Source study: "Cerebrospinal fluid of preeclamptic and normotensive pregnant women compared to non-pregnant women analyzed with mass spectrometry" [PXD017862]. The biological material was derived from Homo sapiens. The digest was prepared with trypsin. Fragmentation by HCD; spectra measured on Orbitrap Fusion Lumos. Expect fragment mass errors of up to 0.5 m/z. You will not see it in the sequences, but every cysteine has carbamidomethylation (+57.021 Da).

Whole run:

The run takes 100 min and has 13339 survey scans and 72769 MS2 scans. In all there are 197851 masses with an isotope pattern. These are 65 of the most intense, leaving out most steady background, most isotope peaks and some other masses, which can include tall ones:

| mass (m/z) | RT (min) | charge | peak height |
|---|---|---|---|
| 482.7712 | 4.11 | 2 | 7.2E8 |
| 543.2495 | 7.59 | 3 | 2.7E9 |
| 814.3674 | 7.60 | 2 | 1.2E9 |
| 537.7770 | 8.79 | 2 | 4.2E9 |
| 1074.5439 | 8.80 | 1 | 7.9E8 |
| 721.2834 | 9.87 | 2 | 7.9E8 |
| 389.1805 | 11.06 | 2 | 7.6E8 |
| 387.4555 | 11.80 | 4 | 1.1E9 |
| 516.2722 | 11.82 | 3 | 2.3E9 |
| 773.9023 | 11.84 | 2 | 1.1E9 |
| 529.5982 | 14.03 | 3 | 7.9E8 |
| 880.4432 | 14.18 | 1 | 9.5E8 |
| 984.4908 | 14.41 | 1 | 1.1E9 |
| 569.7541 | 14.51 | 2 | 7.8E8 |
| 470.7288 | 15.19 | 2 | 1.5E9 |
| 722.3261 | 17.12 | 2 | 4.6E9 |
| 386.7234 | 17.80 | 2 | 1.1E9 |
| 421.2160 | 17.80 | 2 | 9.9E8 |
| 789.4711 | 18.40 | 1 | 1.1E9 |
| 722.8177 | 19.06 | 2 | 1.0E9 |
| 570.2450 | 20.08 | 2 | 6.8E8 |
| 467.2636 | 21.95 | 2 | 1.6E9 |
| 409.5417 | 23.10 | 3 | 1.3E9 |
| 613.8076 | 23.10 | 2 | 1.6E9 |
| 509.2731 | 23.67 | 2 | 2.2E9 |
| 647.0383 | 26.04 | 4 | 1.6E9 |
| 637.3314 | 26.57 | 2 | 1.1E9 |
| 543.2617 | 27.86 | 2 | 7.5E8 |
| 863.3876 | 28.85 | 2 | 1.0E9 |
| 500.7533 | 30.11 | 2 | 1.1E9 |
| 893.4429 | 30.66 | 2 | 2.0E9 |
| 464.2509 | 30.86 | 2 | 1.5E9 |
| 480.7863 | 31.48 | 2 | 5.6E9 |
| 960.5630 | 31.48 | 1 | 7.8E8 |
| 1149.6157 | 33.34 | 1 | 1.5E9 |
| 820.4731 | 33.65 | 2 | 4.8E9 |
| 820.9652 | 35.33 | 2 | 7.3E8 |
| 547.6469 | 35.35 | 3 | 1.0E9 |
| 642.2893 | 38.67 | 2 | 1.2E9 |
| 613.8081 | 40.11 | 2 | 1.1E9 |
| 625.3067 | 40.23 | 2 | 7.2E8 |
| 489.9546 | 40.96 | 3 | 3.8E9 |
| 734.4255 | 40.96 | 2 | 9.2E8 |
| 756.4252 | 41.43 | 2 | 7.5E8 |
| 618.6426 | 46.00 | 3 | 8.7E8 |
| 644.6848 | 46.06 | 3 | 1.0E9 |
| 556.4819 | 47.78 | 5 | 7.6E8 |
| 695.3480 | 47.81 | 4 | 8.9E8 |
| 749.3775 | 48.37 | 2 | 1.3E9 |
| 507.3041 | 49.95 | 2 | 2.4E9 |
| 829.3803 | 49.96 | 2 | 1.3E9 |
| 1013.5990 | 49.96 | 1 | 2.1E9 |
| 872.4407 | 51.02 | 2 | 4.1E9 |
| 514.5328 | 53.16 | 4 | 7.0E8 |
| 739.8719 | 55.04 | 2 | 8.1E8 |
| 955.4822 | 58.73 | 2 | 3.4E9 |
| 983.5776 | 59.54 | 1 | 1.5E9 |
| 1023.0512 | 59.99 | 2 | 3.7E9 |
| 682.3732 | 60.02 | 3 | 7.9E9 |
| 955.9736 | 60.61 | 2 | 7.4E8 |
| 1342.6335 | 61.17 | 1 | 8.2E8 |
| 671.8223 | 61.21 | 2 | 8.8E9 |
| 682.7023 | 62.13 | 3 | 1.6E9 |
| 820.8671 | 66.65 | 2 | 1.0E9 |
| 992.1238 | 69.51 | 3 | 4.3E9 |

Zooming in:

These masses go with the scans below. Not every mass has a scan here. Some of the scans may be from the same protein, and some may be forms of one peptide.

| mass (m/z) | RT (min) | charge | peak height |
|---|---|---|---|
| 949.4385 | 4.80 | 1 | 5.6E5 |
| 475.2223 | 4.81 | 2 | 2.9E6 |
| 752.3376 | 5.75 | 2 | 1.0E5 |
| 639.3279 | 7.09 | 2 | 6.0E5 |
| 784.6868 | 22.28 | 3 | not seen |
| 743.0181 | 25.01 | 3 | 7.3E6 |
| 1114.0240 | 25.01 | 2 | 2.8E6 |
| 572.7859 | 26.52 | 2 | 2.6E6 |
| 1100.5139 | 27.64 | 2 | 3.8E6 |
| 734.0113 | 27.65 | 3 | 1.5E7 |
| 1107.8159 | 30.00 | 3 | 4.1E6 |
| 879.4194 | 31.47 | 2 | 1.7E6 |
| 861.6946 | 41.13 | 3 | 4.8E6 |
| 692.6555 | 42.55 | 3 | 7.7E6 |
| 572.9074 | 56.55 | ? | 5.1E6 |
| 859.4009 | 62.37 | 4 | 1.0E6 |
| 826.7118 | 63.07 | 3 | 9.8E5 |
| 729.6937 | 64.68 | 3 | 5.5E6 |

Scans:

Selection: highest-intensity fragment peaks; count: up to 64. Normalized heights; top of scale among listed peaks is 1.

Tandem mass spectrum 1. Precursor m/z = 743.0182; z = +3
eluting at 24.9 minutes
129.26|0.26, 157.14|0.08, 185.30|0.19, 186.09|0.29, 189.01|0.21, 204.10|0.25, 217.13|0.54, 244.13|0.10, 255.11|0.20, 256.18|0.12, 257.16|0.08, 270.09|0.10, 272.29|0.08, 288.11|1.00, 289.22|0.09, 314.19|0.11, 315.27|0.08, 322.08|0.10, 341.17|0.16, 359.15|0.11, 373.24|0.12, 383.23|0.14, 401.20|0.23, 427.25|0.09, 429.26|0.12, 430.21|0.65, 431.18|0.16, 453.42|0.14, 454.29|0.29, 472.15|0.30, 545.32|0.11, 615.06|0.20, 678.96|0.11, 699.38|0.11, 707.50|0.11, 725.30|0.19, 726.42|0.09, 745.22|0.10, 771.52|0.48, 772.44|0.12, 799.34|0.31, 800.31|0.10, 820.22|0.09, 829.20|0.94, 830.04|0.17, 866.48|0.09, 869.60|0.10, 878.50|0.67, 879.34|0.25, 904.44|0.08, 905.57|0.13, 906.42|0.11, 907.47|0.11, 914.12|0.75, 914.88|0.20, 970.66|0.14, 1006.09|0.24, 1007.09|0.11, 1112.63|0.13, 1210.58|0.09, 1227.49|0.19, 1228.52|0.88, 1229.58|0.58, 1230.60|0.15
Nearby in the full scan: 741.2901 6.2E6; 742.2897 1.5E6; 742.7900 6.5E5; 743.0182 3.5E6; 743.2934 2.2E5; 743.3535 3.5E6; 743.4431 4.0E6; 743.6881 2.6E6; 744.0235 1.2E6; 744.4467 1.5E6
Potential peptides:
  SEALAVDGAGKPGAEEAQ(deam)DPEGK: 95%
Identified fragments:
129.26|0.26 (none), 157.14|0.08 (none), 185.30|0.19 (none), 186.09|0.29 (y2-H2O+), 189.01|0.21 (a2+), 204.10|0.25 (y2+), 217.13|0.54 (b2+), 244.13|0.10 (none), 255.11|0.20 (none), 256.18|0.12 (none), 257.16|0.08 (none), 270.09|0.10 (b3-H2O+), 272.29|0.08 (none), 288.11|1.00 (b3+), 289.22|0.09 (none), 314.19|0.11 (none), 315.27|0.08 (none), 322.08|0.10 (none), 341.17|0.16 (none), 359.15|0.11 (none), 373.24|0.12 (a4+ or y7++), 383.23|0.14 (b4-H2O+), 401.20|0.23 (b4+), 427.25|0.09 (none), 429.26|0.12 (none), 430.21|0.65 (y4+), 431.18|0.16 (y4+ isotope), 453.42|0.14 (none), 454.29|0.29 (b5-H2O+), 472.15|0.30 (b5+ or y14+++), 545.32|0.11 (y5+), 615.06|0.20 (y12++), 678.96|0.11 (y13++), 699.38|0.11 (none), 707.50|0.11 (y14++), 725.30|0.19 (b8-H2O+), 726.42|0.09 (b8-H2O+ isotope), 745.22|0.10 (y7+), 771.52|0.48 (y16++), 772.44|0.12 (none), 799.34|0.31 (none), 800.31|0.10 (none), 820.22|0.09 (none), 829.20|0.94 (y17++), 830.04|0.17 (none), 866.48|0.09 (none), 869.60|0.10 (none), 878.50|0.67 (y18++), 879.34|0.25 (none), 904.44|0.08 (y19-H2O++), 905.57|0.13 (none), 906.42|0.11 (none), 907.47|0.11 (none), 914.12|0.75 (y19++), 914.88|0.20 (none), 970.66|0.14 (y20++), 1006.09|0.24 (y21++), 1007.09|0.11 (none), 1112.63|0.13 (none), 1210.58|0.09 (none), 1227.49|0.19 (none), 1228.52|0.88 (y12+), 1229.58|0.58 (y12+ isotope), 1230.60|0.15 (none)

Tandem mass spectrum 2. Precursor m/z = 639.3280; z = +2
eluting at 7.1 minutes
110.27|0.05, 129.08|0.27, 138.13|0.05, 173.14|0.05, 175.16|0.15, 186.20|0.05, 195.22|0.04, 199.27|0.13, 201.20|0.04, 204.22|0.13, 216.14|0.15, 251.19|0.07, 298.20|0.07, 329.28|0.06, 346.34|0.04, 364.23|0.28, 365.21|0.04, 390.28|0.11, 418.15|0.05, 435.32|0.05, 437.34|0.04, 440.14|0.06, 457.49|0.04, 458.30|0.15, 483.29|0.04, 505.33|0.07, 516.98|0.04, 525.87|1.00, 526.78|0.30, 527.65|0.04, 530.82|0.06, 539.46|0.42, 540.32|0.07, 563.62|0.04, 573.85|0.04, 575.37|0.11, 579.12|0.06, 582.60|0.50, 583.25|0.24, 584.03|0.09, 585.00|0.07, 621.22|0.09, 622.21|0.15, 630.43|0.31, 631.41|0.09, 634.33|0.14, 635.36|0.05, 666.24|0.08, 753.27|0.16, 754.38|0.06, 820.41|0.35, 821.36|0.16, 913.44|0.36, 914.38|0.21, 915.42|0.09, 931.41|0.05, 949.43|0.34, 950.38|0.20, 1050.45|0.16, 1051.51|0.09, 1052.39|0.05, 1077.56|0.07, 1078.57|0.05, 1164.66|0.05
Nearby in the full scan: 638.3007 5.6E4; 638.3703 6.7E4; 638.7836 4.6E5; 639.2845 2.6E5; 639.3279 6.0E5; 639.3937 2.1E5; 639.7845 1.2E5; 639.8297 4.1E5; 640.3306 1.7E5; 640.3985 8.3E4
Potential peptides:
  LSKEWEDSKR: 99%
Identified fragments:
110.27|0.05 (none), 129.08|0.27 (none), 138.13|0.05 (none), 173.14|0.05 (a2+), 175.16|0.15 (y1+), 186.20|0.05 (none), 195.22|0.04 (none), 199.27|0.13 (none), 201.20|0.04 (b2+), 204.22|0.13 (none), 216.14|0.15 (none), 251.19|0.07 (none), 298.20|0.07 (none), 329.28|0.06 (b3+), 346.34|0.04 (none), 364.23|0.28 (none), 365.21|0.04 (none), 390.28|0.11 (y3+), 418.15|0.05 (none), 435.32|0.05 (none), 437.34|0.04 (none), 440.14|0.06 (b4-H2O+), 457.49|0.04 (none), 458.30|0.15 (b4+), 483.29|0.04 (none), 505.33|0.07 (y4+), 516.98|0.04 (none), 525.87|1.00 (none), 526.78|0.30 (none), 527.65|0.04 (none), 530.82|0.06 (none), 539.46|0.42 (y8++), 540.32|0.07 (none), 563.62|0.04 (none), 573.85|0.04 (none), 575.37|0.11 (none), 579.12|0.06 (none), 582.60|0.50 (y9++), 583.25|0.24 (none), 584.03|0.09 (none), 585.00|0.07 (none), 621.22|0.09 (none), 622.21|0.15 (none), 630.43|0.31 (p-H2O++), 631.41|0.09 (none), 634.33|0.14 (y5+), 635.36|0.05 (y5+ isotope), 666.24|0.08 (none), 753.27|0.16 (none), 754.38|0.06 (none), 820.41|0.35 (y6+), 821.36|0.16 (y6+ isotope), 913.44|0.36 (none), 914.38|0.21 (none), 915.42|0.09 (none), 931.41|0.05 (y7-H2O+), 949.43|0.34 (y7+), 950.38|0.20 (y7+ isotope), 1050.45|0.16 (none), 1051.51|0.09 (none), 1052.39|0.05 (none), 1077.56|0.07 (y8+), 1078.57|0.05 (y8+ isotope), 1164.66|0.05 (y9+)

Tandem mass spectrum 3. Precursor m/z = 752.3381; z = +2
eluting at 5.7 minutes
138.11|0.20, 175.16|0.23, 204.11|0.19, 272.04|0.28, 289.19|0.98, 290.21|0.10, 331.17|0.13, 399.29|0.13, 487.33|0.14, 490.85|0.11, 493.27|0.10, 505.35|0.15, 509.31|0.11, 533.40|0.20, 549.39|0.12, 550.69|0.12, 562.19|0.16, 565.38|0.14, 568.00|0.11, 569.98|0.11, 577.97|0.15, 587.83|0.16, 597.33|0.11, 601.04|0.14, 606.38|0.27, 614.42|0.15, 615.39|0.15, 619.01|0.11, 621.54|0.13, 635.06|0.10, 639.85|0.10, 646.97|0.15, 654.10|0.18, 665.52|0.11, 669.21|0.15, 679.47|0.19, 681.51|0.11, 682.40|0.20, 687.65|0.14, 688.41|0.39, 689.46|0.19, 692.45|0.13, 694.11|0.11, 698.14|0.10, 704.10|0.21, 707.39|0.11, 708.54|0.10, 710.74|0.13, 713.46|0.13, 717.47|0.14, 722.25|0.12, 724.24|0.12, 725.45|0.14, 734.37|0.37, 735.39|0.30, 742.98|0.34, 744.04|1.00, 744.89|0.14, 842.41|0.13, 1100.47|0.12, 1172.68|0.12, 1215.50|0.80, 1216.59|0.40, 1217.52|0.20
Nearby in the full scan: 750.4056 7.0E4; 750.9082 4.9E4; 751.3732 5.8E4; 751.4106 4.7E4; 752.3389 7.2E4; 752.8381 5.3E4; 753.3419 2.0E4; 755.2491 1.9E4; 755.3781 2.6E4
Potential peptides:
  RLEGQEEEEDNR: 99%
Identified fragments:
138.11|0.20 (none), 175.16|0.23 (y1+), 204.11|0.19 (none), 272.04|0.28 (none), 289.19|0.98 (y2+), 290.21|0.10 (none), 331.17|0.13 (none), 399.29|0.13 (b3+), 487.33|0.14 (none), 490.85|0.11 (none), 493.27|0.10 (none), 505.35|0.15 (none), 509.31|0.11 (none), 533.40|0.20 (y4+), 549.39|0.12 (none), 550.69|0.12 (none), 562.19|0.16 (none), 565.38|0.14 (none), 568.00|0.11 (none), 569.98|0.11 (none), 577.97|0.15 (none), 587.83|0.16 (none), 597.33|0.11 (none), 601.04|0.14 (none), 606.38|0.27 (none), 614.42|0.15 (none), 615.39|0.15 (none), 619.01|0.11 (none), 621.54|0.13 (none), 635.06|0.10 (none), 639.85|0.10 (none), 646.97|0.15 (none), 654.10|0.18 (none), 665.52|0.11 (b11++ or y11-H2O++), 669.21|0.15 (none), 679.47|0.19 (none), 681.51|0.11 (none), 682.40|0.20 (none), 687.65|0.14 (none), 688.41|0.39 (none), 689.46|0.19 (none), 692.45|0.13 (none), 694.11|0.11 (none), 698.14|0.10 (none), 704.10|0.21 (none), 707.39|0.11 (none), 708.54|0.10 (none), 710.74|0.13 (none), 713.46|0.13 (b6+), 717.47|0.14 (none), 722.25|0.12 (none), 724.24|0.12 (none), 725.45|0.14 (none), 734.37|0.37 (none), 735.39|0.30 (none), 742.98|0.34 (p-H2O++), 744.04|1.00 (none), 744.89|0.14 (none), 842.41|0.13 (b7+), 1100.47|0.12 (b9+), 1172.68|0.12 (none), 1215.50|0.80 (b10+), 1216.59|0.40 (b10+ isotope), 1217.52|0.20 (none)

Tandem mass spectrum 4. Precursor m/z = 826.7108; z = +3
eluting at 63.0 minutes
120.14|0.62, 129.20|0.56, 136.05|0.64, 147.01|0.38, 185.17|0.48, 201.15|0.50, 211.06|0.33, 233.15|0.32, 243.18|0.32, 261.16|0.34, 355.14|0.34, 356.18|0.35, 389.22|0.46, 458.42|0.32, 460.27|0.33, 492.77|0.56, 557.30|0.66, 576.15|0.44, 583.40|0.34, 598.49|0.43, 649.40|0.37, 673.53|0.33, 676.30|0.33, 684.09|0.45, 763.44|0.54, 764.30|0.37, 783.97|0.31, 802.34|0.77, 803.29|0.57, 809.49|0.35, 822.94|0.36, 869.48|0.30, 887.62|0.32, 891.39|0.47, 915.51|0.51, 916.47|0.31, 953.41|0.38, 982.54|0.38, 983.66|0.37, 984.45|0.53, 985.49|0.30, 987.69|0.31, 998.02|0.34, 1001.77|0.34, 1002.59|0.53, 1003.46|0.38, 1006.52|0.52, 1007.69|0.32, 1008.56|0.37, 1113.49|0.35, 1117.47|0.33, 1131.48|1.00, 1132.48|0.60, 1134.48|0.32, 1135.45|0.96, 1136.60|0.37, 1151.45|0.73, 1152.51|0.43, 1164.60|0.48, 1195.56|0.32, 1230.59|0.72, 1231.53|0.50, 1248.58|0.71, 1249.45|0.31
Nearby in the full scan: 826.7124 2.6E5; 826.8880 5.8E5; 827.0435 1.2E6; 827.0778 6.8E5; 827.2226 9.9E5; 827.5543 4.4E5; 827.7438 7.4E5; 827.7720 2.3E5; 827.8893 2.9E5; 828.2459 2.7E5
Potential peptides:
  HSGFEDELSEVLEN(deam)QSSQ(deam)AELK: 75%
  HSGFEDELSEVLENQ(deam)SSQ(deam)AELK: 20%
Identified fragments (best match):
120.14|0.62 (F immonium), 129.20|0.56 (none), 136.05|0.64 (none), 147.01|0.38 (y1+), 185.17|0.48 (none), 201.15|0.50 (none), 211.06|0.33 (none), 233.15|0.32 (none), 243.18|0.32 (none), 261.16|0.34 (none), 355.14|0.34 (none), 356.18|0.35 (none), 389.22|0.46 (y3+), 458.42|0.32 (b8++), 460.27|0.33 (y4+), 492.77|0.56 (none), 557.30|0.66 (none), 576.15|0.44 (none), 583.40|0.34 (none), 598.49|0.43 (none), 649.40|0.37 (none), 673.53|0.33 (none), 676.30|0.33 (y6+), 684.09|0.45 (none), 763.44|0.54 (y7+), 764.30|0.37 (none), 783.97|0.31 (none), 802.34|0.77 (b7+), 803.29|0.57 (none), 809.49|0.35 (none), 822.94|0.36 (none), 869.48|0.30 (none), 887.62|0.32 (none), 891.39|0.47 (y8+), 915.51|0.51 (b8+), 916.47|0.31 (b8+ isotope), 953.41|0.38 (none), 982.54|0.38 (none), 983.66|0.37 (none), 984.45|0.53 (b9-H2O+), 985.49|0.30 (b9-H2O+ isotope), 987.69|0.31 (none), 998.02|0.34 (none), 1001.77|0.34 (none), 1002.59|0.53 (none), 1003.46|0.38 (none), 1006.52|0.52 (y9+), 1007.69|0.32 (y9+ isotope), 1008.56|0.37 (none), 1113.49|0.35 (b10-H2O+), 1117.47|0.33 (none), 1131.48|1.00 (b10+), 1132.48|0.60 (b10+ isotope), 1134.48|0.32 (none), 1135.45|0.96 (y10+), 1136.60|0.37 (y10+ isotope), 1151.45|0.73 (none), 1152.51|0.43 (none), 1164.60|0.48 (none), 1195.56|0.32 (none), 1230.59|0.72 (b11+), 1231.53|0.50 (b11+ isotope), 1248.58|0.71 (y11+), 1249.45|0.31 (y11+ isotope)

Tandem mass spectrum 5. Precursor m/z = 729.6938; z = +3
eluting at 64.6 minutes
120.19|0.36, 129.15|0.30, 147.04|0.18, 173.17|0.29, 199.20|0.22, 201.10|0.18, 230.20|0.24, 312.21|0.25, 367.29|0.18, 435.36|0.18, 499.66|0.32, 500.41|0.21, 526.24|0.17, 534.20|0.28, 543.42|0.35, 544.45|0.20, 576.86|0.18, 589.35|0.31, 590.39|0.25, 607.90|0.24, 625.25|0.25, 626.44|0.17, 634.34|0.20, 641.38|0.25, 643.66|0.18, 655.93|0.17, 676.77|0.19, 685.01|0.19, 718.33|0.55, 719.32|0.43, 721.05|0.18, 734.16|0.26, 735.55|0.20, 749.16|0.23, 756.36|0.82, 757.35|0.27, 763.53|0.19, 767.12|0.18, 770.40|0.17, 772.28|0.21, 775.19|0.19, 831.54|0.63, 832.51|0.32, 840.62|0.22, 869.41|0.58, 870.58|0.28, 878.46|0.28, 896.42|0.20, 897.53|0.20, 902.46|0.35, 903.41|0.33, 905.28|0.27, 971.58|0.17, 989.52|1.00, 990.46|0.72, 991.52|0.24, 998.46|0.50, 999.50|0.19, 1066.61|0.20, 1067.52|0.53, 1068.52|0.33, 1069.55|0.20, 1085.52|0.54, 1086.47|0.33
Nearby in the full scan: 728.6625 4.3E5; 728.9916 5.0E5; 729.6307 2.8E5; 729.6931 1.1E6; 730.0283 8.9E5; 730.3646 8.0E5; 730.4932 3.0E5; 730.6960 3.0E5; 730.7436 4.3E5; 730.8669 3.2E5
Potential peptides:
  RPEDQ(deam)ELESLSAIEAELEK: 90%
Identified fragments:
120.19|0.36 (none), 129.15|0.30 (a1+ or y1-H2O+), 147.04|0.18 (y1+), 173.17|0.29 (none), 199.20|0.22 (none), 201.10|0.18 (none), 230.20|0.24 (none), 312.21|0.25 (none), 367.29|0.18 (none), 435.36|0.18 (b7++), 499.66|0.32 (b8++), 500.41|0.21 (none), 526.24|0.17 (none), 534.20|0.28 (none), 543.42|0.35 (b9++), 544.45|0.20 (none), 576.86|0.18 (none), 589.35|0.31 (y5+), 590.39|0.25 (none), 607.90|0.24 (none), 625.25|0.25 (none), 626.44|0.17 (none), 634.34|0.20 (b11-H2O++), 641.38|0.25 (none), 643.66|0.18 (none), 655.93|0.17 (none), 676.77|0.19 (none), 685.01|0.19 (none), 718.33|0.55 (y6+), 719.32|0.43 (none), 721.05|0.18 (none), 734.16|0.26 (none), 735.55|0.20 (b13++), 749.16|0.23 (none), 756.36|0.82 (b6+), 757.35|0.27 (b6+ isotope), 763.53|0.19 (none), 767.12|0.18 (none), 770.40|0.17 (none), 772.28|0.21 (none), 775.19|0.19 (none), 831.54|0.63 (y7+), 832.51|0.32 (y7+ isotope), 840.62|0.22 (none), 869.41|0.58 (b7+), 870.58|0.28 (b7+ isotope), 878.46|0.28 (none), 896.42|0.20 (none), 897.53|0.20 (none), 902.46|0.35 (y8+), 903.41|0.33 (none), 905.28|0.27 (none), 971.58|0.17 (none), 989.52|1.00 (y9+), 990.46|0.72 (y9+ isotope), 991.52|0.24 (none), 998.46|0.50 (b8+), 999.50|0.19 (b8+ isotope), 1066.61|0.20 (none), 1067.52|0.53 (b9-H2O+), 1068.52|0.33 (b9-H2O+ isotope), 1069.55|0.20 (none), 1085.52|0.54 (b9+), 1086.47|0.33 (b9+ isotope)

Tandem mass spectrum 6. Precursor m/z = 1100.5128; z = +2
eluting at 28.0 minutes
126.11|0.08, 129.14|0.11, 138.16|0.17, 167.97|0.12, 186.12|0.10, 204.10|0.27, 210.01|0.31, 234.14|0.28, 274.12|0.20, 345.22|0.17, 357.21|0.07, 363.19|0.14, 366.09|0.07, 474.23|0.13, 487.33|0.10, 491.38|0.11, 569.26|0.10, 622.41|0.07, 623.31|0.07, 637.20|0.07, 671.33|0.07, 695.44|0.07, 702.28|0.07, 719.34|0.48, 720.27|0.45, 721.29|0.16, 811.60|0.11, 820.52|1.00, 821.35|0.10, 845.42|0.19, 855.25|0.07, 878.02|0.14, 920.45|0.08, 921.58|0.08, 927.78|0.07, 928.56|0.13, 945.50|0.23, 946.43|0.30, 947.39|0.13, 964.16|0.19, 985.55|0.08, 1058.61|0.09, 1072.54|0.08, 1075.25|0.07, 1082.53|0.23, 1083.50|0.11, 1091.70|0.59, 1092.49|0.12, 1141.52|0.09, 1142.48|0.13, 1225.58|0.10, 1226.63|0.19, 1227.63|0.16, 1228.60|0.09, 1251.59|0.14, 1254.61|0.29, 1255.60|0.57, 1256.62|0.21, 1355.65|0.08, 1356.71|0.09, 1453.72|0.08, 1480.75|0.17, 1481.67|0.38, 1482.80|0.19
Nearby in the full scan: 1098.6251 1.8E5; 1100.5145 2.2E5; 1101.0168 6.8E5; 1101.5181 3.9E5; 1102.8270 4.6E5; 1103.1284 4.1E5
Potential peptides:
  SGEATDGARPQ(deam)ALPEPMQESK: 95%
Identified fragments:
126.11|0.08 (none), 129.14|0.11 (y1-H2O+), 138.16|0.17 (none), 167.97|0.12 (none), 186.12|0.10 (none), 204.10|0.27 (none), 210.01|0.31 (none), 234.14|0.28 (y2+), 274.12|0.20 (b3+), 345.22|0.17 (b4+ or y3-H2O+), 357.21|0.07 (none), 363.19|0.14 (y3+), 366.09|0.07 (none), 474.23|0.13 (y4-NH3+), 487.33|0.10 (none), 491.38|0.11 (y4+), 569.26|0.10 (none), 622.41|0.07 (y5+), 623.31|0.07 (none), 637.20|0.07 (none), 671.33|0.07 (b8-H2O+), 695.44|0.07 (none), 702.28|0.07 (y6-NH3+), 719.34|0.48 (y6+), 720.27|0.45 (none), 721.29|0.16 (none), 811.60|0.11 (y15-H2O++), 820.52|1.00 (y15++), 821.35|0.10 (none), 845.42|0.19 (b9+), 855.25|0.07 (none), 878.02|0.14 (y16++), 920.45|0.08 (none), 921.58|0.08 (none), 927.78|0.07 (none), 928.56|0.13 (y17++), 945.50|0.23 (y8+), 946.43|0.30 (none), 947.39|0.13 (none), 964.16|0.19 (y18++), 985.55|0.08 (none), 1058.61|0.09 (y9+), 1072.54|0.08 (none), 1075.25|0.07 (none), 1082.53|0.23 (none), 1083.50|0.11 (none), 1091.70|0.59 (p-H2O++), 1092.49|0.12 (none), 1141.52|0.09 (none), 1142.48|0.13 (b12+), 1225.58|0.10 (none), 1226.63|0.19 (none), 1227.63|0.16 (none), 1228.60|0.09 (none), 1251.59|0.14 (none), 1254.61|0.29 (none), 1255.60|0.57 (b13+), 1256.62|0.21 (b13+ isotope), 1355.65|0.08 (y12+), 1356.71|0.09 (none), 1453.72|0.08 (a15+), 1480.75|0.17 (none), 1481.67|0.38 (b15+), 1482.80|0.19 (b15+ isotope)

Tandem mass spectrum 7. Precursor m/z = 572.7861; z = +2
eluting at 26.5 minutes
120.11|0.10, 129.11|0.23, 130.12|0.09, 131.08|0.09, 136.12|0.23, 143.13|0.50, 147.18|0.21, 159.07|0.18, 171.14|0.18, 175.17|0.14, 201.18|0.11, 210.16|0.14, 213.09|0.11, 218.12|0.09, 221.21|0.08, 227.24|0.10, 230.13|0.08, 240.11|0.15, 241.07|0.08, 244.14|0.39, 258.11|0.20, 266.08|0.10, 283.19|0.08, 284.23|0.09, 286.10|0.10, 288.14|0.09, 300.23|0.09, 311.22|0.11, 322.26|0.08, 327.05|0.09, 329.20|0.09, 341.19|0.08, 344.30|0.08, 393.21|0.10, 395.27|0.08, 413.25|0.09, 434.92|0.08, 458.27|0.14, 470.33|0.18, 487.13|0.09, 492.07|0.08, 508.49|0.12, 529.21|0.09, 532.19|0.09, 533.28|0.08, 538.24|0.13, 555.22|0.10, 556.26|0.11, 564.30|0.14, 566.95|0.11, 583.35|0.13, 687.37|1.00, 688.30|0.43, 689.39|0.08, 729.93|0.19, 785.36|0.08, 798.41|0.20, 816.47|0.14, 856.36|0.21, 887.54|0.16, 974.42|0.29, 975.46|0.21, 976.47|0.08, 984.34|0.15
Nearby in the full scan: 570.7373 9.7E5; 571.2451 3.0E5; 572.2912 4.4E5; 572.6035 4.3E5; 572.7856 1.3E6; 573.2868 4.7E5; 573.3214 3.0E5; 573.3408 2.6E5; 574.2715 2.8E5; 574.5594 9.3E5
Potential peptides:
  GLSAEPGWQ(deam)AK: 80%
  other: 20%
Identified fragments:
120.11|0.10 (none), 129.11|0.23 (y1-H2O+), 130.12|0.09 (none), 131.08|0.09 (none), 136.12|0.23 (none), 143.13|0.50 (a2+), 147.18|0.21 (y1+), 159.07|0.18 (W immonium), 171.14|0.18 (b2+), 175.17|0.14 (none), 201.18|0.11 (y2-NH3+), 210.16|0.14 (none), 213.09|0.11 (none), 218.12|0.09 (y2+), 221.21|0.08 (none), 227.24|0.10 (none), 230.13|0.08 (a3+), 240.11|0.15 (b3-H2O+), 241.07|0.08 (none), 244.14|0.39 (none), 258.11|0.20 (b3+), 266.08|0.10 (none), 283.19|0.08 (none), 284.23|0.09 (none), 286.10|0.10 (none), 288.14|0.09 (none), 300.23|0.09 (none), 311.22|0.11 (b4-H2O+), 322.26|0.08 (none), 327.05|0.09 (none), 329.20|0.09 (b4+), 341.19|0.08 (none), 344.30|0.08 (y6++), 393.21|0.10 (none), 395.27|0.08 (none), 413.25|0.09 (none), 434.92|0.08 (none), 458.27|0.14 (b5+), 470.33|0.18 (none), 487.13|0.09 (none), 492.07|0.08 (none), 508.49|0.12 (none), 529.21|0.09 (none), 532.19|0.09 (none), 533.28|0.08 (y4+), 538.24|0.13 (none), 555.22|0.10 (b6+), 556.26|0.11 (none), 564.30|0.14 (none), 566.95|0.11 (none), 583.35|0.13 (none), 687.37|1.00 (y6+), 688.30|0.43 (y6+ isotope), 689.39|0.08 (none), 729.93|0.19 (none), 785.36|0.08 (none), 798.41|0.20 (b8+), 816.47|0.14 (y7+), 856.36|0.21 (none), 887.54|0.16 (y8+), 974.42|0.29 (y9+), 975.46|0.21 (y9+ isotope), 976.47|0.08 (none), 984.34|0.15 (none)

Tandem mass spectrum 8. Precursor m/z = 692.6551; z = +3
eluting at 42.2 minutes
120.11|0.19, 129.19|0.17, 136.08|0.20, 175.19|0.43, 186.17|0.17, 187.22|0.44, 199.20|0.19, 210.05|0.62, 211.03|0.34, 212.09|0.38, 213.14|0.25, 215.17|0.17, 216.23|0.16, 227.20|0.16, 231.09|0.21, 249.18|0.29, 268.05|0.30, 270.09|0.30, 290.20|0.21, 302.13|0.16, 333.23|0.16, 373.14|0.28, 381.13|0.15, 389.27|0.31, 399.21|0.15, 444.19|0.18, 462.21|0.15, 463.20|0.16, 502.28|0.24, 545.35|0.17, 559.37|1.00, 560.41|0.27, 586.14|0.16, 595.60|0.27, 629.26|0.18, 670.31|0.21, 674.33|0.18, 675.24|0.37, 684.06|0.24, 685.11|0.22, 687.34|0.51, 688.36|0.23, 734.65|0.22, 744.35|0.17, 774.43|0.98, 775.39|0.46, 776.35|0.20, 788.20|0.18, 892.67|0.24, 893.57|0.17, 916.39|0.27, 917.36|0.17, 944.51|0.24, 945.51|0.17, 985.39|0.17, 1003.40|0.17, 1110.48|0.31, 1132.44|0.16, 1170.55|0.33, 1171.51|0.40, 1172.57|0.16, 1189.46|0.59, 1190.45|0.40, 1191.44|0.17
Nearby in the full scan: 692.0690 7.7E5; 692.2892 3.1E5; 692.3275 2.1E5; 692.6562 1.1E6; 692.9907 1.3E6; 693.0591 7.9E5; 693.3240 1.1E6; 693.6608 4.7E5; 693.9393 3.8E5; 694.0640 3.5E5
Potential peptides:
  YPGPQ(deam)AEGDSEGLSQGLVDR: 75%
  other: 25%
Identified fragments:
120.11|0.19 (none), 129.19|0.17 (none), 136.08|0.20 (Y immonium), 175.19|0.43 (y1+), 186.17|0.17 (none), 187.22|0.44 (none), 199.20|0.19 (none), 210.05|0.62 (none), 211.03|0.34 (none), 212.09|0.38 (none), 213.14|0.25 (none), 215.17|0.17 (none), 216.23|0.16 (none), 227.20|0.16 (none), 231.09|0.21 (none), 249.18|0.29 (none), 268.05|0.30 (none), 270.09|0.30 (none), 290.20|0.21 (y2+), 302.13|0.16 (none), 333.23|0.16 (none), 373.14|0.28 (none), 381.13|0.15 (none), 389.27|0.31 (y3+), 399.21|0.15 (none), 444.19|0.18 (none), 462.21|0.15 (none), 463.20|0.16 (none), 502.28|0.24 (y4+), 545.35|0.17 (none), 559.37|1.00 (y5+), 560.41|0.27 (y5+ isotope), 586.14|0.16 (none), 595.60|0.27 (b12++), 629.26|0.18 (none), 670.31|0.21 (none), 674.33|0.18 (none), 675.24|0.37 (none), 684.06|0.24 (none), 685.11|0.22 (none), 687.34|0.51 (y6+), 688.36|0.23 (y6+ isotope), 734.65|0.22 (none), 744.35|0.17 (b7+), 774.43|0.98 (y7+), 775.39|0.46 (y7+ isotope), 776.35|0.20 (none), 788.20|0.18 (b16++), 892.67|0.24 (none), 893.57|0.17 (none), 916.39|0.27 (b9+), 917.36|0.17 (b9+ isotope), 944.51|0.24 (y9+), 945.51|0.17 (y9+ isotope), 985.39|0.17 (b10-H2O+), 1003.40|0.17 (b10+), 1110.48|0.31 (none), 1132.44|0.16 (b11+), 1170.55|0.33 (none), 1171.51|0.40 (b12-H2O+), 1172.57|0.16 (b12-H2O+ isotope), 1189.46|0.59 (b12+), 1190.45|0.40 (b12+ isotope), 1191.44|0.17 (none)

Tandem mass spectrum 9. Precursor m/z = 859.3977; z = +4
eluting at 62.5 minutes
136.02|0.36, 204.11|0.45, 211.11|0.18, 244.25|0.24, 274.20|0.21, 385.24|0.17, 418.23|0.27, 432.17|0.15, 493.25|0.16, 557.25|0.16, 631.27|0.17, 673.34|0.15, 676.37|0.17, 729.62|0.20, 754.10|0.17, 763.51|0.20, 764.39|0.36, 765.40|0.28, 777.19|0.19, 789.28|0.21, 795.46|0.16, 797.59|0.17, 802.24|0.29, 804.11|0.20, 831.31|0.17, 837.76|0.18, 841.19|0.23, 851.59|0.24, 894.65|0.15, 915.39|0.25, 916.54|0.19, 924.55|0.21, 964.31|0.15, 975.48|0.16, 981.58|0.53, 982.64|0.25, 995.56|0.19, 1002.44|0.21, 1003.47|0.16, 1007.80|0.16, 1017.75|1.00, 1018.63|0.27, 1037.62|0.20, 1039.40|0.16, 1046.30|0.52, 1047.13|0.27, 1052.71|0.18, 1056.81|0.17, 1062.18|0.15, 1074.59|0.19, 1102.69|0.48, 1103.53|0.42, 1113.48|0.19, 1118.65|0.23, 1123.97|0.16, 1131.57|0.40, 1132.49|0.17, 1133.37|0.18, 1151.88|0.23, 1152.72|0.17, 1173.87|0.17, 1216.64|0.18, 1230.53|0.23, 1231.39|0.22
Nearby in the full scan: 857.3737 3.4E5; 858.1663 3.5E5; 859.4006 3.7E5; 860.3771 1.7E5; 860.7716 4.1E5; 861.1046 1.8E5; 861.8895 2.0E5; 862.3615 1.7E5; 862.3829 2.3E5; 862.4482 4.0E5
Potential peptides:
  HSGFEDELSEVLEN(deam)QSSQAELKEAVEEPSSK via the M+1 peak: 40%
  HSGFEDELSEVLENQ(deam)SSQAELKEAVEEPSSK via the M+1 peak: 20%
  HSGFEDELSEVLEN(deam)Q(deam)SSQAELKEAVEEPSSK: 10%
  HSGFEDELSEVLEN(deam)QSSQ(deam)AELKEAVEEPSSK: 10%
  other: 20%
Identified fragments (best match):
136.02|0.36 (none), 204.11|0.45 (none), 211.11|0.18 (none), 244.25|0.24 (none), 274.20|0.21 (y5++), 385.24|0.17 (none), 418.23|0.27 (y4+), 432.17|0.15 (none), 493.25|0.16 (none), 557.25|0.16 (none), 631.27|0.17 (none), 673.34|0.15 (b6+ or y12++), 676.37|0.17 (y6+), 729.62|0.20 (none), 754.10|0.17 (none), 763.51|0.20 (none), 764.39|0.36 (none), 765.40|0.28 (none), 777.19|0.19 (none), 789.28|0.21 (none), 795.46|0.16 (none), 797.59|0.17 (none), 802.24|0.29 (b7+), 804.11|0.20 (none), 831.31|0.17 (none), 837.76|0.18 (none), 841.19|0.23 (none), 851.59|0.24 (none), 894.65|0.15 (none), 915.39|0.25 (b8+), 916.54|0.19 (b8+ isotope), 924.55|0.21 (none), 964.31|0.15 (none), 975.48|0.16 (y9+), 981.58|0.53 (y18++), 982.64|0.25 (none), 995.56|0.19 (none), 1002.44|0.21 (b9+), 1003.47|0.16 (b9+ isotope), 1007.80|0.16 (none), 1017.75|1.00 (none), 1018.63|0.27 (none), 1037.62|0.20 (none), 1039.40|0.16 (none), 1046.30|0.52 (y19++), 1047.13|0.27 (none), 1052.71|0.18 (none), 1056.81|0.17 (none), 1062.18|0.15 (none), 1074.59|0.19 (none), 1102.69|0.48 (y20++), 1103.53|0.42 (y10+), 1113.48|0.19 (b10-H2O+), 1118.65|0.23 (none), 1123.97|0.16 (none), 1131.57|0.40 (b10+), 1132.49|0.17 (b10+ isotope), 1133.37|0.18 (none), 1151.88|0.23 (none), 1152.72|0.17 (none), 1173.87|0.17 (none), 1216.64|0.18 (y11+), 1230.53|0.23 (b11+), 1231.39|0.22 (b11+ isotope)

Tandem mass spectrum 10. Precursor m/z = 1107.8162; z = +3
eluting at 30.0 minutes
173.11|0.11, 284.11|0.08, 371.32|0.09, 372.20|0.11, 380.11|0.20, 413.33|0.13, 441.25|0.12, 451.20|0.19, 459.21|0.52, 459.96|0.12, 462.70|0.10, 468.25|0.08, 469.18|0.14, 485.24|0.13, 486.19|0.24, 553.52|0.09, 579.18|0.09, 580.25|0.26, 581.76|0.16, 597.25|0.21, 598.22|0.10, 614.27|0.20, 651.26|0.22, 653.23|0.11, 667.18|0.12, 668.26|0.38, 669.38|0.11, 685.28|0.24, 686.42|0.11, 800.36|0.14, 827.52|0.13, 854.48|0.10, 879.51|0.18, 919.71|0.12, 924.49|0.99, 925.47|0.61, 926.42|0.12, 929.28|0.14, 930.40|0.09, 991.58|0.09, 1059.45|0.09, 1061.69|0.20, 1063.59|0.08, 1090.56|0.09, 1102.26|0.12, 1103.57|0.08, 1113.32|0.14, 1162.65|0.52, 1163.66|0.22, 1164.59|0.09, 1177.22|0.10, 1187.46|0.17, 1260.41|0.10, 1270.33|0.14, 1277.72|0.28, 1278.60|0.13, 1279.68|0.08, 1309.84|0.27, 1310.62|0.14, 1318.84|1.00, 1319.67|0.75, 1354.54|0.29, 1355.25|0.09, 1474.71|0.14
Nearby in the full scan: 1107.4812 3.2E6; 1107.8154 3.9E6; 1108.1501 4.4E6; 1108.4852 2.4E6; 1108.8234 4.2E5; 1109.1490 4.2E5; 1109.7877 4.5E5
Potential peptides:
  AEGNNQAPGEEEEEEEEATN(deam)THPPASLPSQK via the M+1 peak: 90%
Identified fragments:
173.11|0.11 (a2+), 284.11|0.08 (none), 371.32|0.09 (none), 372.20|0.11 (b4+), 380.11|0.20 (none), 413.33|0.13 (none), 441.25|0.12 (y4-H2O+), 451.20|0.19 (none), 459.21|0.52 (y4+), 459.96|0.12 (none), 462.70|0.10 (none), 468.25|0.08 (b5-H2O+), 469.18|0.14 (b5-NH3+), 485.24|0.13 (none), 486.19|0.24 (b5+), 553.52|0.09 (none), 579.18|0.09 (none), 580.25|0.26 (none), 581.76|0.16 (none), 597.25|0.21 (b6-NH3+), 598.22|0.10 (b6-NH3+ isotope), 614.27|0.20 (b6+), 651.26|0.22 (none), 653.23|0.11 (none), 667.18|0.12 (none), 668.26|0.38 (b7-NH3+), 669.38|0.11 (b7-NH3+ isotope), 685.28|0.24 (b7+), 686.42|0.11 (b7+ isotope), 800.36|0.14 (none), 827.52|0.13 (y8+), 854.48|0.10 (y16++), 879.51|0.18 (y24+++), 919.71|0.12 (none), 924.49|0.99 (y9+), 925.47|0.61 (y9+ isotope), 926.42|0.12 (none), 929.28|0.14 (none), 930.40|0.09 (none), 991.58|0.09 (none), 1059.45|0.09 (none), 1061.69|0.20 (y10+), 1063.59|0.08 (none), 1090.56|0.09 (none), 1102.26|0.12 (none), 1103.57|0.08 (y20-H2O++), 1113.32|0.14 (none), 1162.65|0.52 (y11+), 1163.66|0.22 (y11+ isotope), 1164.59|0.09 (none), 1177.22|0.10 (y21++), 1187.46|0.17 (none), 1260.41|0.10 (none), 1270.33|0.14 (y23++), 1277.72|0.28 (y12+), 1278.60|0.13 (y12+ isotope), 1279.68|0.08 (none), 1309.84|0.27 (none), 1310.62|0.14 (none), 1318.84|1.00 (y24++), 1319.67|0.75 (none), 1354.54|0.29 (y25++), 1355.25|0.09 (none), 1474.71|0.14 (none)

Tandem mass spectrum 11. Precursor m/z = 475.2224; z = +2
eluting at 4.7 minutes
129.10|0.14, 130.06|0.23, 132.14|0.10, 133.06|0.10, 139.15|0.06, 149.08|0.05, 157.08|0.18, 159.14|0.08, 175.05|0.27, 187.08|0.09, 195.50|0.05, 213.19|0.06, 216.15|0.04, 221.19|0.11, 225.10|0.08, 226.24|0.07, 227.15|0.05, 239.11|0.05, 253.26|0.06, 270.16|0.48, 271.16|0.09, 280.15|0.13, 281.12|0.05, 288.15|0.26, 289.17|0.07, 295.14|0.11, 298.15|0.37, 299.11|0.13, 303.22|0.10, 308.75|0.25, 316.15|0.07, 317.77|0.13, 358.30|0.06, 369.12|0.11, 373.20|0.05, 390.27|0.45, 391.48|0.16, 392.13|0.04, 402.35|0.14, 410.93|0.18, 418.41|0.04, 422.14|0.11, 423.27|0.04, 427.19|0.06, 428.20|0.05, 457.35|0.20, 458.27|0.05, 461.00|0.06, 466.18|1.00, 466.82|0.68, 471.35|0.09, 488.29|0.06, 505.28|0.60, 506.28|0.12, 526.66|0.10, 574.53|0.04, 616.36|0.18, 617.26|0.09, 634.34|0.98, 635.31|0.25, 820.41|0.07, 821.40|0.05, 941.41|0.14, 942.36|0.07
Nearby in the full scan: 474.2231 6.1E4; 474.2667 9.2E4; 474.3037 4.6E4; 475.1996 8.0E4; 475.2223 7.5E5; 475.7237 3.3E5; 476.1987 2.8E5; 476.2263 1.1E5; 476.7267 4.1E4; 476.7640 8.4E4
Relative to scan 2, the neutral mass is about 328.21 Da lighter. Shared peaks include scan 2's y1+, y3+, y4+, y5+ and y6+.
Potential peptides:
  EWEDSKR: 99%
Identified fragments:
129.10|0.14 (none), 130.06|0.23 (none), 132.14|0.10 (none), 133.06|0.10 (none), 139.15|0.06 (none), 149.08|0.05 (none), 157.08|0.18 (y1-H2O+), 159.14|0.08 (W immonium), 175.05|0.27 (y1+), 187.08|0.09 (none), 195.50|0.05 (none), 213.19|0.06 (none), 216.15|0.04 (none), 221.19|0.11 (none), 225.10|0.08 (none), 226.24|0.07 (none), 227.15|0.05 (none), 239.11|0.05 (none), 253.26|0.06 (y4++), 270.16|0.48 (none), 271.16|0.09 (none), 280.15|0.13 (none), 281.12|0.05 (none), 288.15|0.26 (a2+), 289.17|0.07 (none), 295.14|0.11 (none), 298.15|0.37 (b2-H2O+), 299.11|0.13 (none), 303.22|0.10 (y2+), 308.75|0.25 (none), 316.15|0.07 (b2+), 317.77|0.13 (y5++), 358.30|0.06 (none), 369.12|0.11 (none), 373.20|0.05 (y3-NH3+), 390.27|0.45 (y3+), 391.48|0.16 (none), 392.13|0.04 (none), 402.35|0.14 (none), 410.93|0.18 (y6++), 418.41|0.04 (none), 422.14|0.11 (none), 423.27|0.04 (none), 427.19|0.06 (b3-H2O+), 428.20|0.05 (none), 457.35|0.20 (none), 458.27|0.05 (none), 461.00|0.06 (none), 466.18|1.00 (p-H2O++), 466.82|0.68 (none), 471.35|0.09 (none), 488.29|0.06 (y4-NH3+), 505.28|0.60 (y4+), 506.28|0.12 (y4+ isotope), 526.66|0.10 (none), 574.53|0.04 (none), 616.36|0.18 (y5-H2O+), 617.26|0.09 (y5-H2O+ isotope), 634.34|0.98 (y5+), 635.31|0.25 (y5+ isotope), 820.41|0.07 (y6+), 821.40|0.05 (none), 941.41|0.14 (none), 942.36|0.07 (none)

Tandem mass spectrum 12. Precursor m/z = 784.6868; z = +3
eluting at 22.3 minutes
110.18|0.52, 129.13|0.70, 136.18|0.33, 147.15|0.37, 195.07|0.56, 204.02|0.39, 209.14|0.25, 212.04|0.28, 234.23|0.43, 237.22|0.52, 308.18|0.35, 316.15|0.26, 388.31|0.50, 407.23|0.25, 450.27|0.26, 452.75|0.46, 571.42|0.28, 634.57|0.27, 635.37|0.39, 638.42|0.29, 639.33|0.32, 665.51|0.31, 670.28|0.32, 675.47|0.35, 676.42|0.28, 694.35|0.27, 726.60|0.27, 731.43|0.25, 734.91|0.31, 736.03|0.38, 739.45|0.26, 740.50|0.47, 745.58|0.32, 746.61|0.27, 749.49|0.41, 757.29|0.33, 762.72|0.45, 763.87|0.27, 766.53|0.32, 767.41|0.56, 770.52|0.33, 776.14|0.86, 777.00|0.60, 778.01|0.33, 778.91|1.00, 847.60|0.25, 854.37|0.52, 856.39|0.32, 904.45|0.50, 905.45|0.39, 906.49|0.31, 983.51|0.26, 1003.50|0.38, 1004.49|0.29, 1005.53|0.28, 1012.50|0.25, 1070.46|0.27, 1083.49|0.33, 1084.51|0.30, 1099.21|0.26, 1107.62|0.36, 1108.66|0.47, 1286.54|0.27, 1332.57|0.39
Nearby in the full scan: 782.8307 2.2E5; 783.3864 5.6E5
Potential peptides:
  HGESGSMAVFHQTQGPSYSESK via the M+1 peak: 90%
Identified fragments:
110.18|0.52 (H immonium), 129.13|0.70 (y1-H2O+), 136.18|0.33 (Y immonium), 147.15|0.37 (y1+), 195.07|0.56 (b2+), 204.02|0.39 (none), 209.14|0.25 (none), 212.04|0.28 (none), 234.23|0.43 (y2+), 237.22|0.52 (none), 308.18|0.35 (none), 316.15|0.26 (none), 388.31|0.50 (none), 407.23|0.25 (none), 450.27|0.26 (y4+), 452.75|0.46 (none), 571.42|0.28 (none), 634.57|0.27 (b12++ or b18+++), 635.37|0.39 (none), 638.42|0.29 (none), 639.33|0.32 (none), 665.51|0.31 (none), 670.28|0.32 (none), 675.47|0.35 (none), 676.42|0.28 (none), 694.35|0.27 (none), 726.60|0.27 (none), 731.43|0.25 (none), 734.91|0.31 (none), 736.03|0.38 (b21+++), 739.45|0.26 (y13-H2O++ or b8-H2O+), 740.50|0.47 (none), 745.58|0.32 (none), 746.61|0.27 (none), 749.49|0.41 (b14++), 757.29|0.33 (b8+), 762.72|0.45 (none), 763.87|0.27 (none), 766.53|0.32 (none), 767.41|0.56 (none), 770.52|0.33 (none), 776.14|0.86 (none), 777.00|0.60 (none), 778.01|0.33 (none), 778.91|1.00 (none), 847.60|0.25 (none), 854.37|0.52 (y8+), 856.39|0.32 (b9+), 904.45|0.50 (none), 905.45|0.39 (none), 906.49|0.31 (none), 983.51|0.26 (none), 1003.50|0.38 (b10+), 1004.49|0.29 (b10+ isotope), 1005.53|0.28 (none), 1012.50|0.25 (none), 1070.46|0.27 (y20-NH3++ or y20-H2O++), 1083.49|0.33 (y10+), 1084.51|0.30 (none), 1099.21|0.26 (none), 1107.62|0.36 (y21++), 1108.66|0.47 (none), 1286.54|0.27 (none), 1332.57|0.39 (none)

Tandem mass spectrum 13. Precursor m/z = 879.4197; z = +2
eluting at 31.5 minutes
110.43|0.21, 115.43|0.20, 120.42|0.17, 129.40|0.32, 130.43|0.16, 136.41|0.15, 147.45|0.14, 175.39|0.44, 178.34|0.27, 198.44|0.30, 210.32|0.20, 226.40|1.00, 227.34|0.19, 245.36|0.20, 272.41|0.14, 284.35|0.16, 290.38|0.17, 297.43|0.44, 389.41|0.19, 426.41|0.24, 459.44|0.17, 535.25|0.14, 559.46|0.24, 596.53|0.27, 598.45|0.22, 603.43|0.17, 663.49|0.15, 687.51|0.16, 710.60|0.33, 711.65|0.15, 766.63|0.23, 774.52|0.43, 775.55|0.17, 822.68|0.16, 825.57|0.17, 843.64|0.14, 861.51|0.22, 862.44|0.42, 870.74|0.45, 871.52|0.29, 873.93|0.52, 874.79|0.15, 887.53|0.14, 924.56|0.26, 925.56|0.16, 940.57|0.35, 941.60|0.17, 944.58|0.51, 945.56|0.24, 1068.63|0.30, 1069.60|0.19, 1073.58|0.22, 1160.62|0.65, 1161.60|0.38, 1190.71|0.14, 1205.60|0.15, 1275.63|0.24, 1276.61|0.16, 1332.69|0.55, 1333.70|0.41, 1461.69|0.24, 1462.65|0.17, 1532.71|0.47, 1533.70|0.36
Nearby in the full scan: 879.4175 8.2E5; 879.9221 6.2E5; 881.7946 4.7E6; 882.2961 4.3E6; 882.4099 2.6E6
Potential peptides:
  PQAEGDSEGLSQGLVDR: 99%
Identified fragments:
110.43|0.21 (none), 115.43|0.20 (none), 120.42|0.17 (none), 129.40|0.32 (none), 130.43|0.16 (none), 136.41|0.15 (none), 147.45|0.14 (none), 175.39|0.44 (y1+), 178.34|0.27 (none), 198.44|0.30 (none), 210.32|0.20 (none), 226.40|1.00 (b2+), 227.34|0.19 (none), 245.36|0.20 (none), 272.41|0.14 (none), 284.35|0.16 (none), 290.38|0.17 (y2+), 297.43|0.44 (b3+), 389.41|0.19 (y3+), 426.41|0.24 (b4+), 459.44|0.17 (none), 535.25|0.14 (none), 559.46|0.24 (y5+), 596.53|0.27 (none), 598.45|0.22 (b6+), 603.43|0.17 (none), 663.49|0.15 (none), 687.51|0.16 (y6+), 710.60|0.33 (none), 711.65|0.15 (none), 766.63|0.23 (none), 774.52|0.43 (y7+), 775.55|0.17 (y7+ isotope), 822.68|0.16 (none), 825.57|0.17 (none), 843.64|0.14 (none), 861.51|0.22 (none), 862.44|0.42 (none), 870.74|0.45 (p-H2O++), 871.52|0.29 (none), 873.93|0.52 (none), 874.79|0.15 (none), 887.53|0.14 (y8+), 924.56|0.26 (none), 925.56|0.16 (none), 940.57|0.35 (none), 941.60|0.17 (none), 944.58|0.51 (y9+), 945.56|0.24 (y9+ isotope), 1068.63|0.30 (none), 1069.60|0.19 (none), 1073.58|0.22 (y10+), 1160.62|0.65 (y11+), 1161.60|0.38 (y11+ isotope), 1190.71|0.14 (none), 1205.60|0.15 (none), 1275.63|0.24 (y12+), 1276.61|0.16 (y12+ isotope), 1332.69|0.55 (y13+), 1333.70|0.41 (y13+ isotope), 1461.69|0.24 (y14+), 1462.65|0.17 (y14+ isotope), 1532.71|0.47 (y15+), 1533.70|0.36 (y15+ isotope)

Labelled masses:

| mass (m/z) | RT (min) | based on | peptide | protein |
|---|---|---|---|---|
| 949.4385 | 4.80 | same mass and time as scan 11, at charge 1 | EWEDSKR | CHGA |
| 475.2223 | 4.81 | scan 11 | EWEDSKR | CHGA |
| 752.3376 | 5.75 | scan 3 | RLEGQEEEEDNR | CHGA |
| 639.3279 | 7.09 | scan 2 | LSKEWEDSKR | CHGA |
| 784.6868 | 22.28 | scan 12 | HGESGSMAVFHQTQGPSYSESK via the M+1 peak | PVR |
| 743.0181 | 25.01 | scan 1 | SEALAVDGAGKPGAEEAQ(deam)DPEGK | CHGA |
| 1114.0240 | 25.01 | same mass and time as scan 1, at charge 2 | SEALAVDGAGKPGAEEAQ(deam)DPEGK | CHGA |
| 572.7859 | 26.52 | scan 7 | GLSAEPGWQ(deam)AK (uncertain) | CHGA, if the peptide is right |
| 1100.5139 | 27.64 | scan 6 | SGEATDGARPQ(deam)ALPEPMQESK | CHGA |
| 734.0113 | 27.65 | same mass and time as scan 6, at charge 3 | SGEATDGARPQ(deam)ALPEPMQESK | CHGA |
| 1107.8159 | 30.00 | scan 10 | AEGNNQAPGEEEEEEEEATN(deam)THPPASLPSQK via the M+1 peak | CHGA |
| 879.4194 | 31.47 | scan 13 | PQAEGDSEGLSQGLVDR | CHGA |
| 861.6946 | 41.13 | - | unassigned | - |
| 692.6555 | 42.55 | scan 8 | YPGPQ(deam)AEGDSEGLSQGLVDR (uncertain) | CHGA, if the peptide is right |
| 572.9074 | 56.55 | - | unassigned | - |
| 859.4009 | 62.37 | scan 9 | HSGFEDELSEVLEN(deam)QSSQAELKEAVEEPSSK via the M+1 peak (modification uncertain) | CHGA |
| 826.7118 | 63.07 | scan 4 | HSGFEDELSEVLEN(deam)QSSQ(deam)AELK (site uncertain) | CHGA |
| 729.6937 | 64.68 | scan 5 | RPEDQ(deam)ELESLSAIEAELEK | CHGA |

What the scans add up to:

- Scans 1, 2, 3, 4, 5, 6, 9, 10, 11 and 13: 10 peptides of Chromogranin-A (CHGA, P10645). These scans cover residues 97-127, 142-193, 197-213, 272-294, 332-341, 357-368 and 428-446 of its 457 residues. Scans 7 and 8 may belong here too.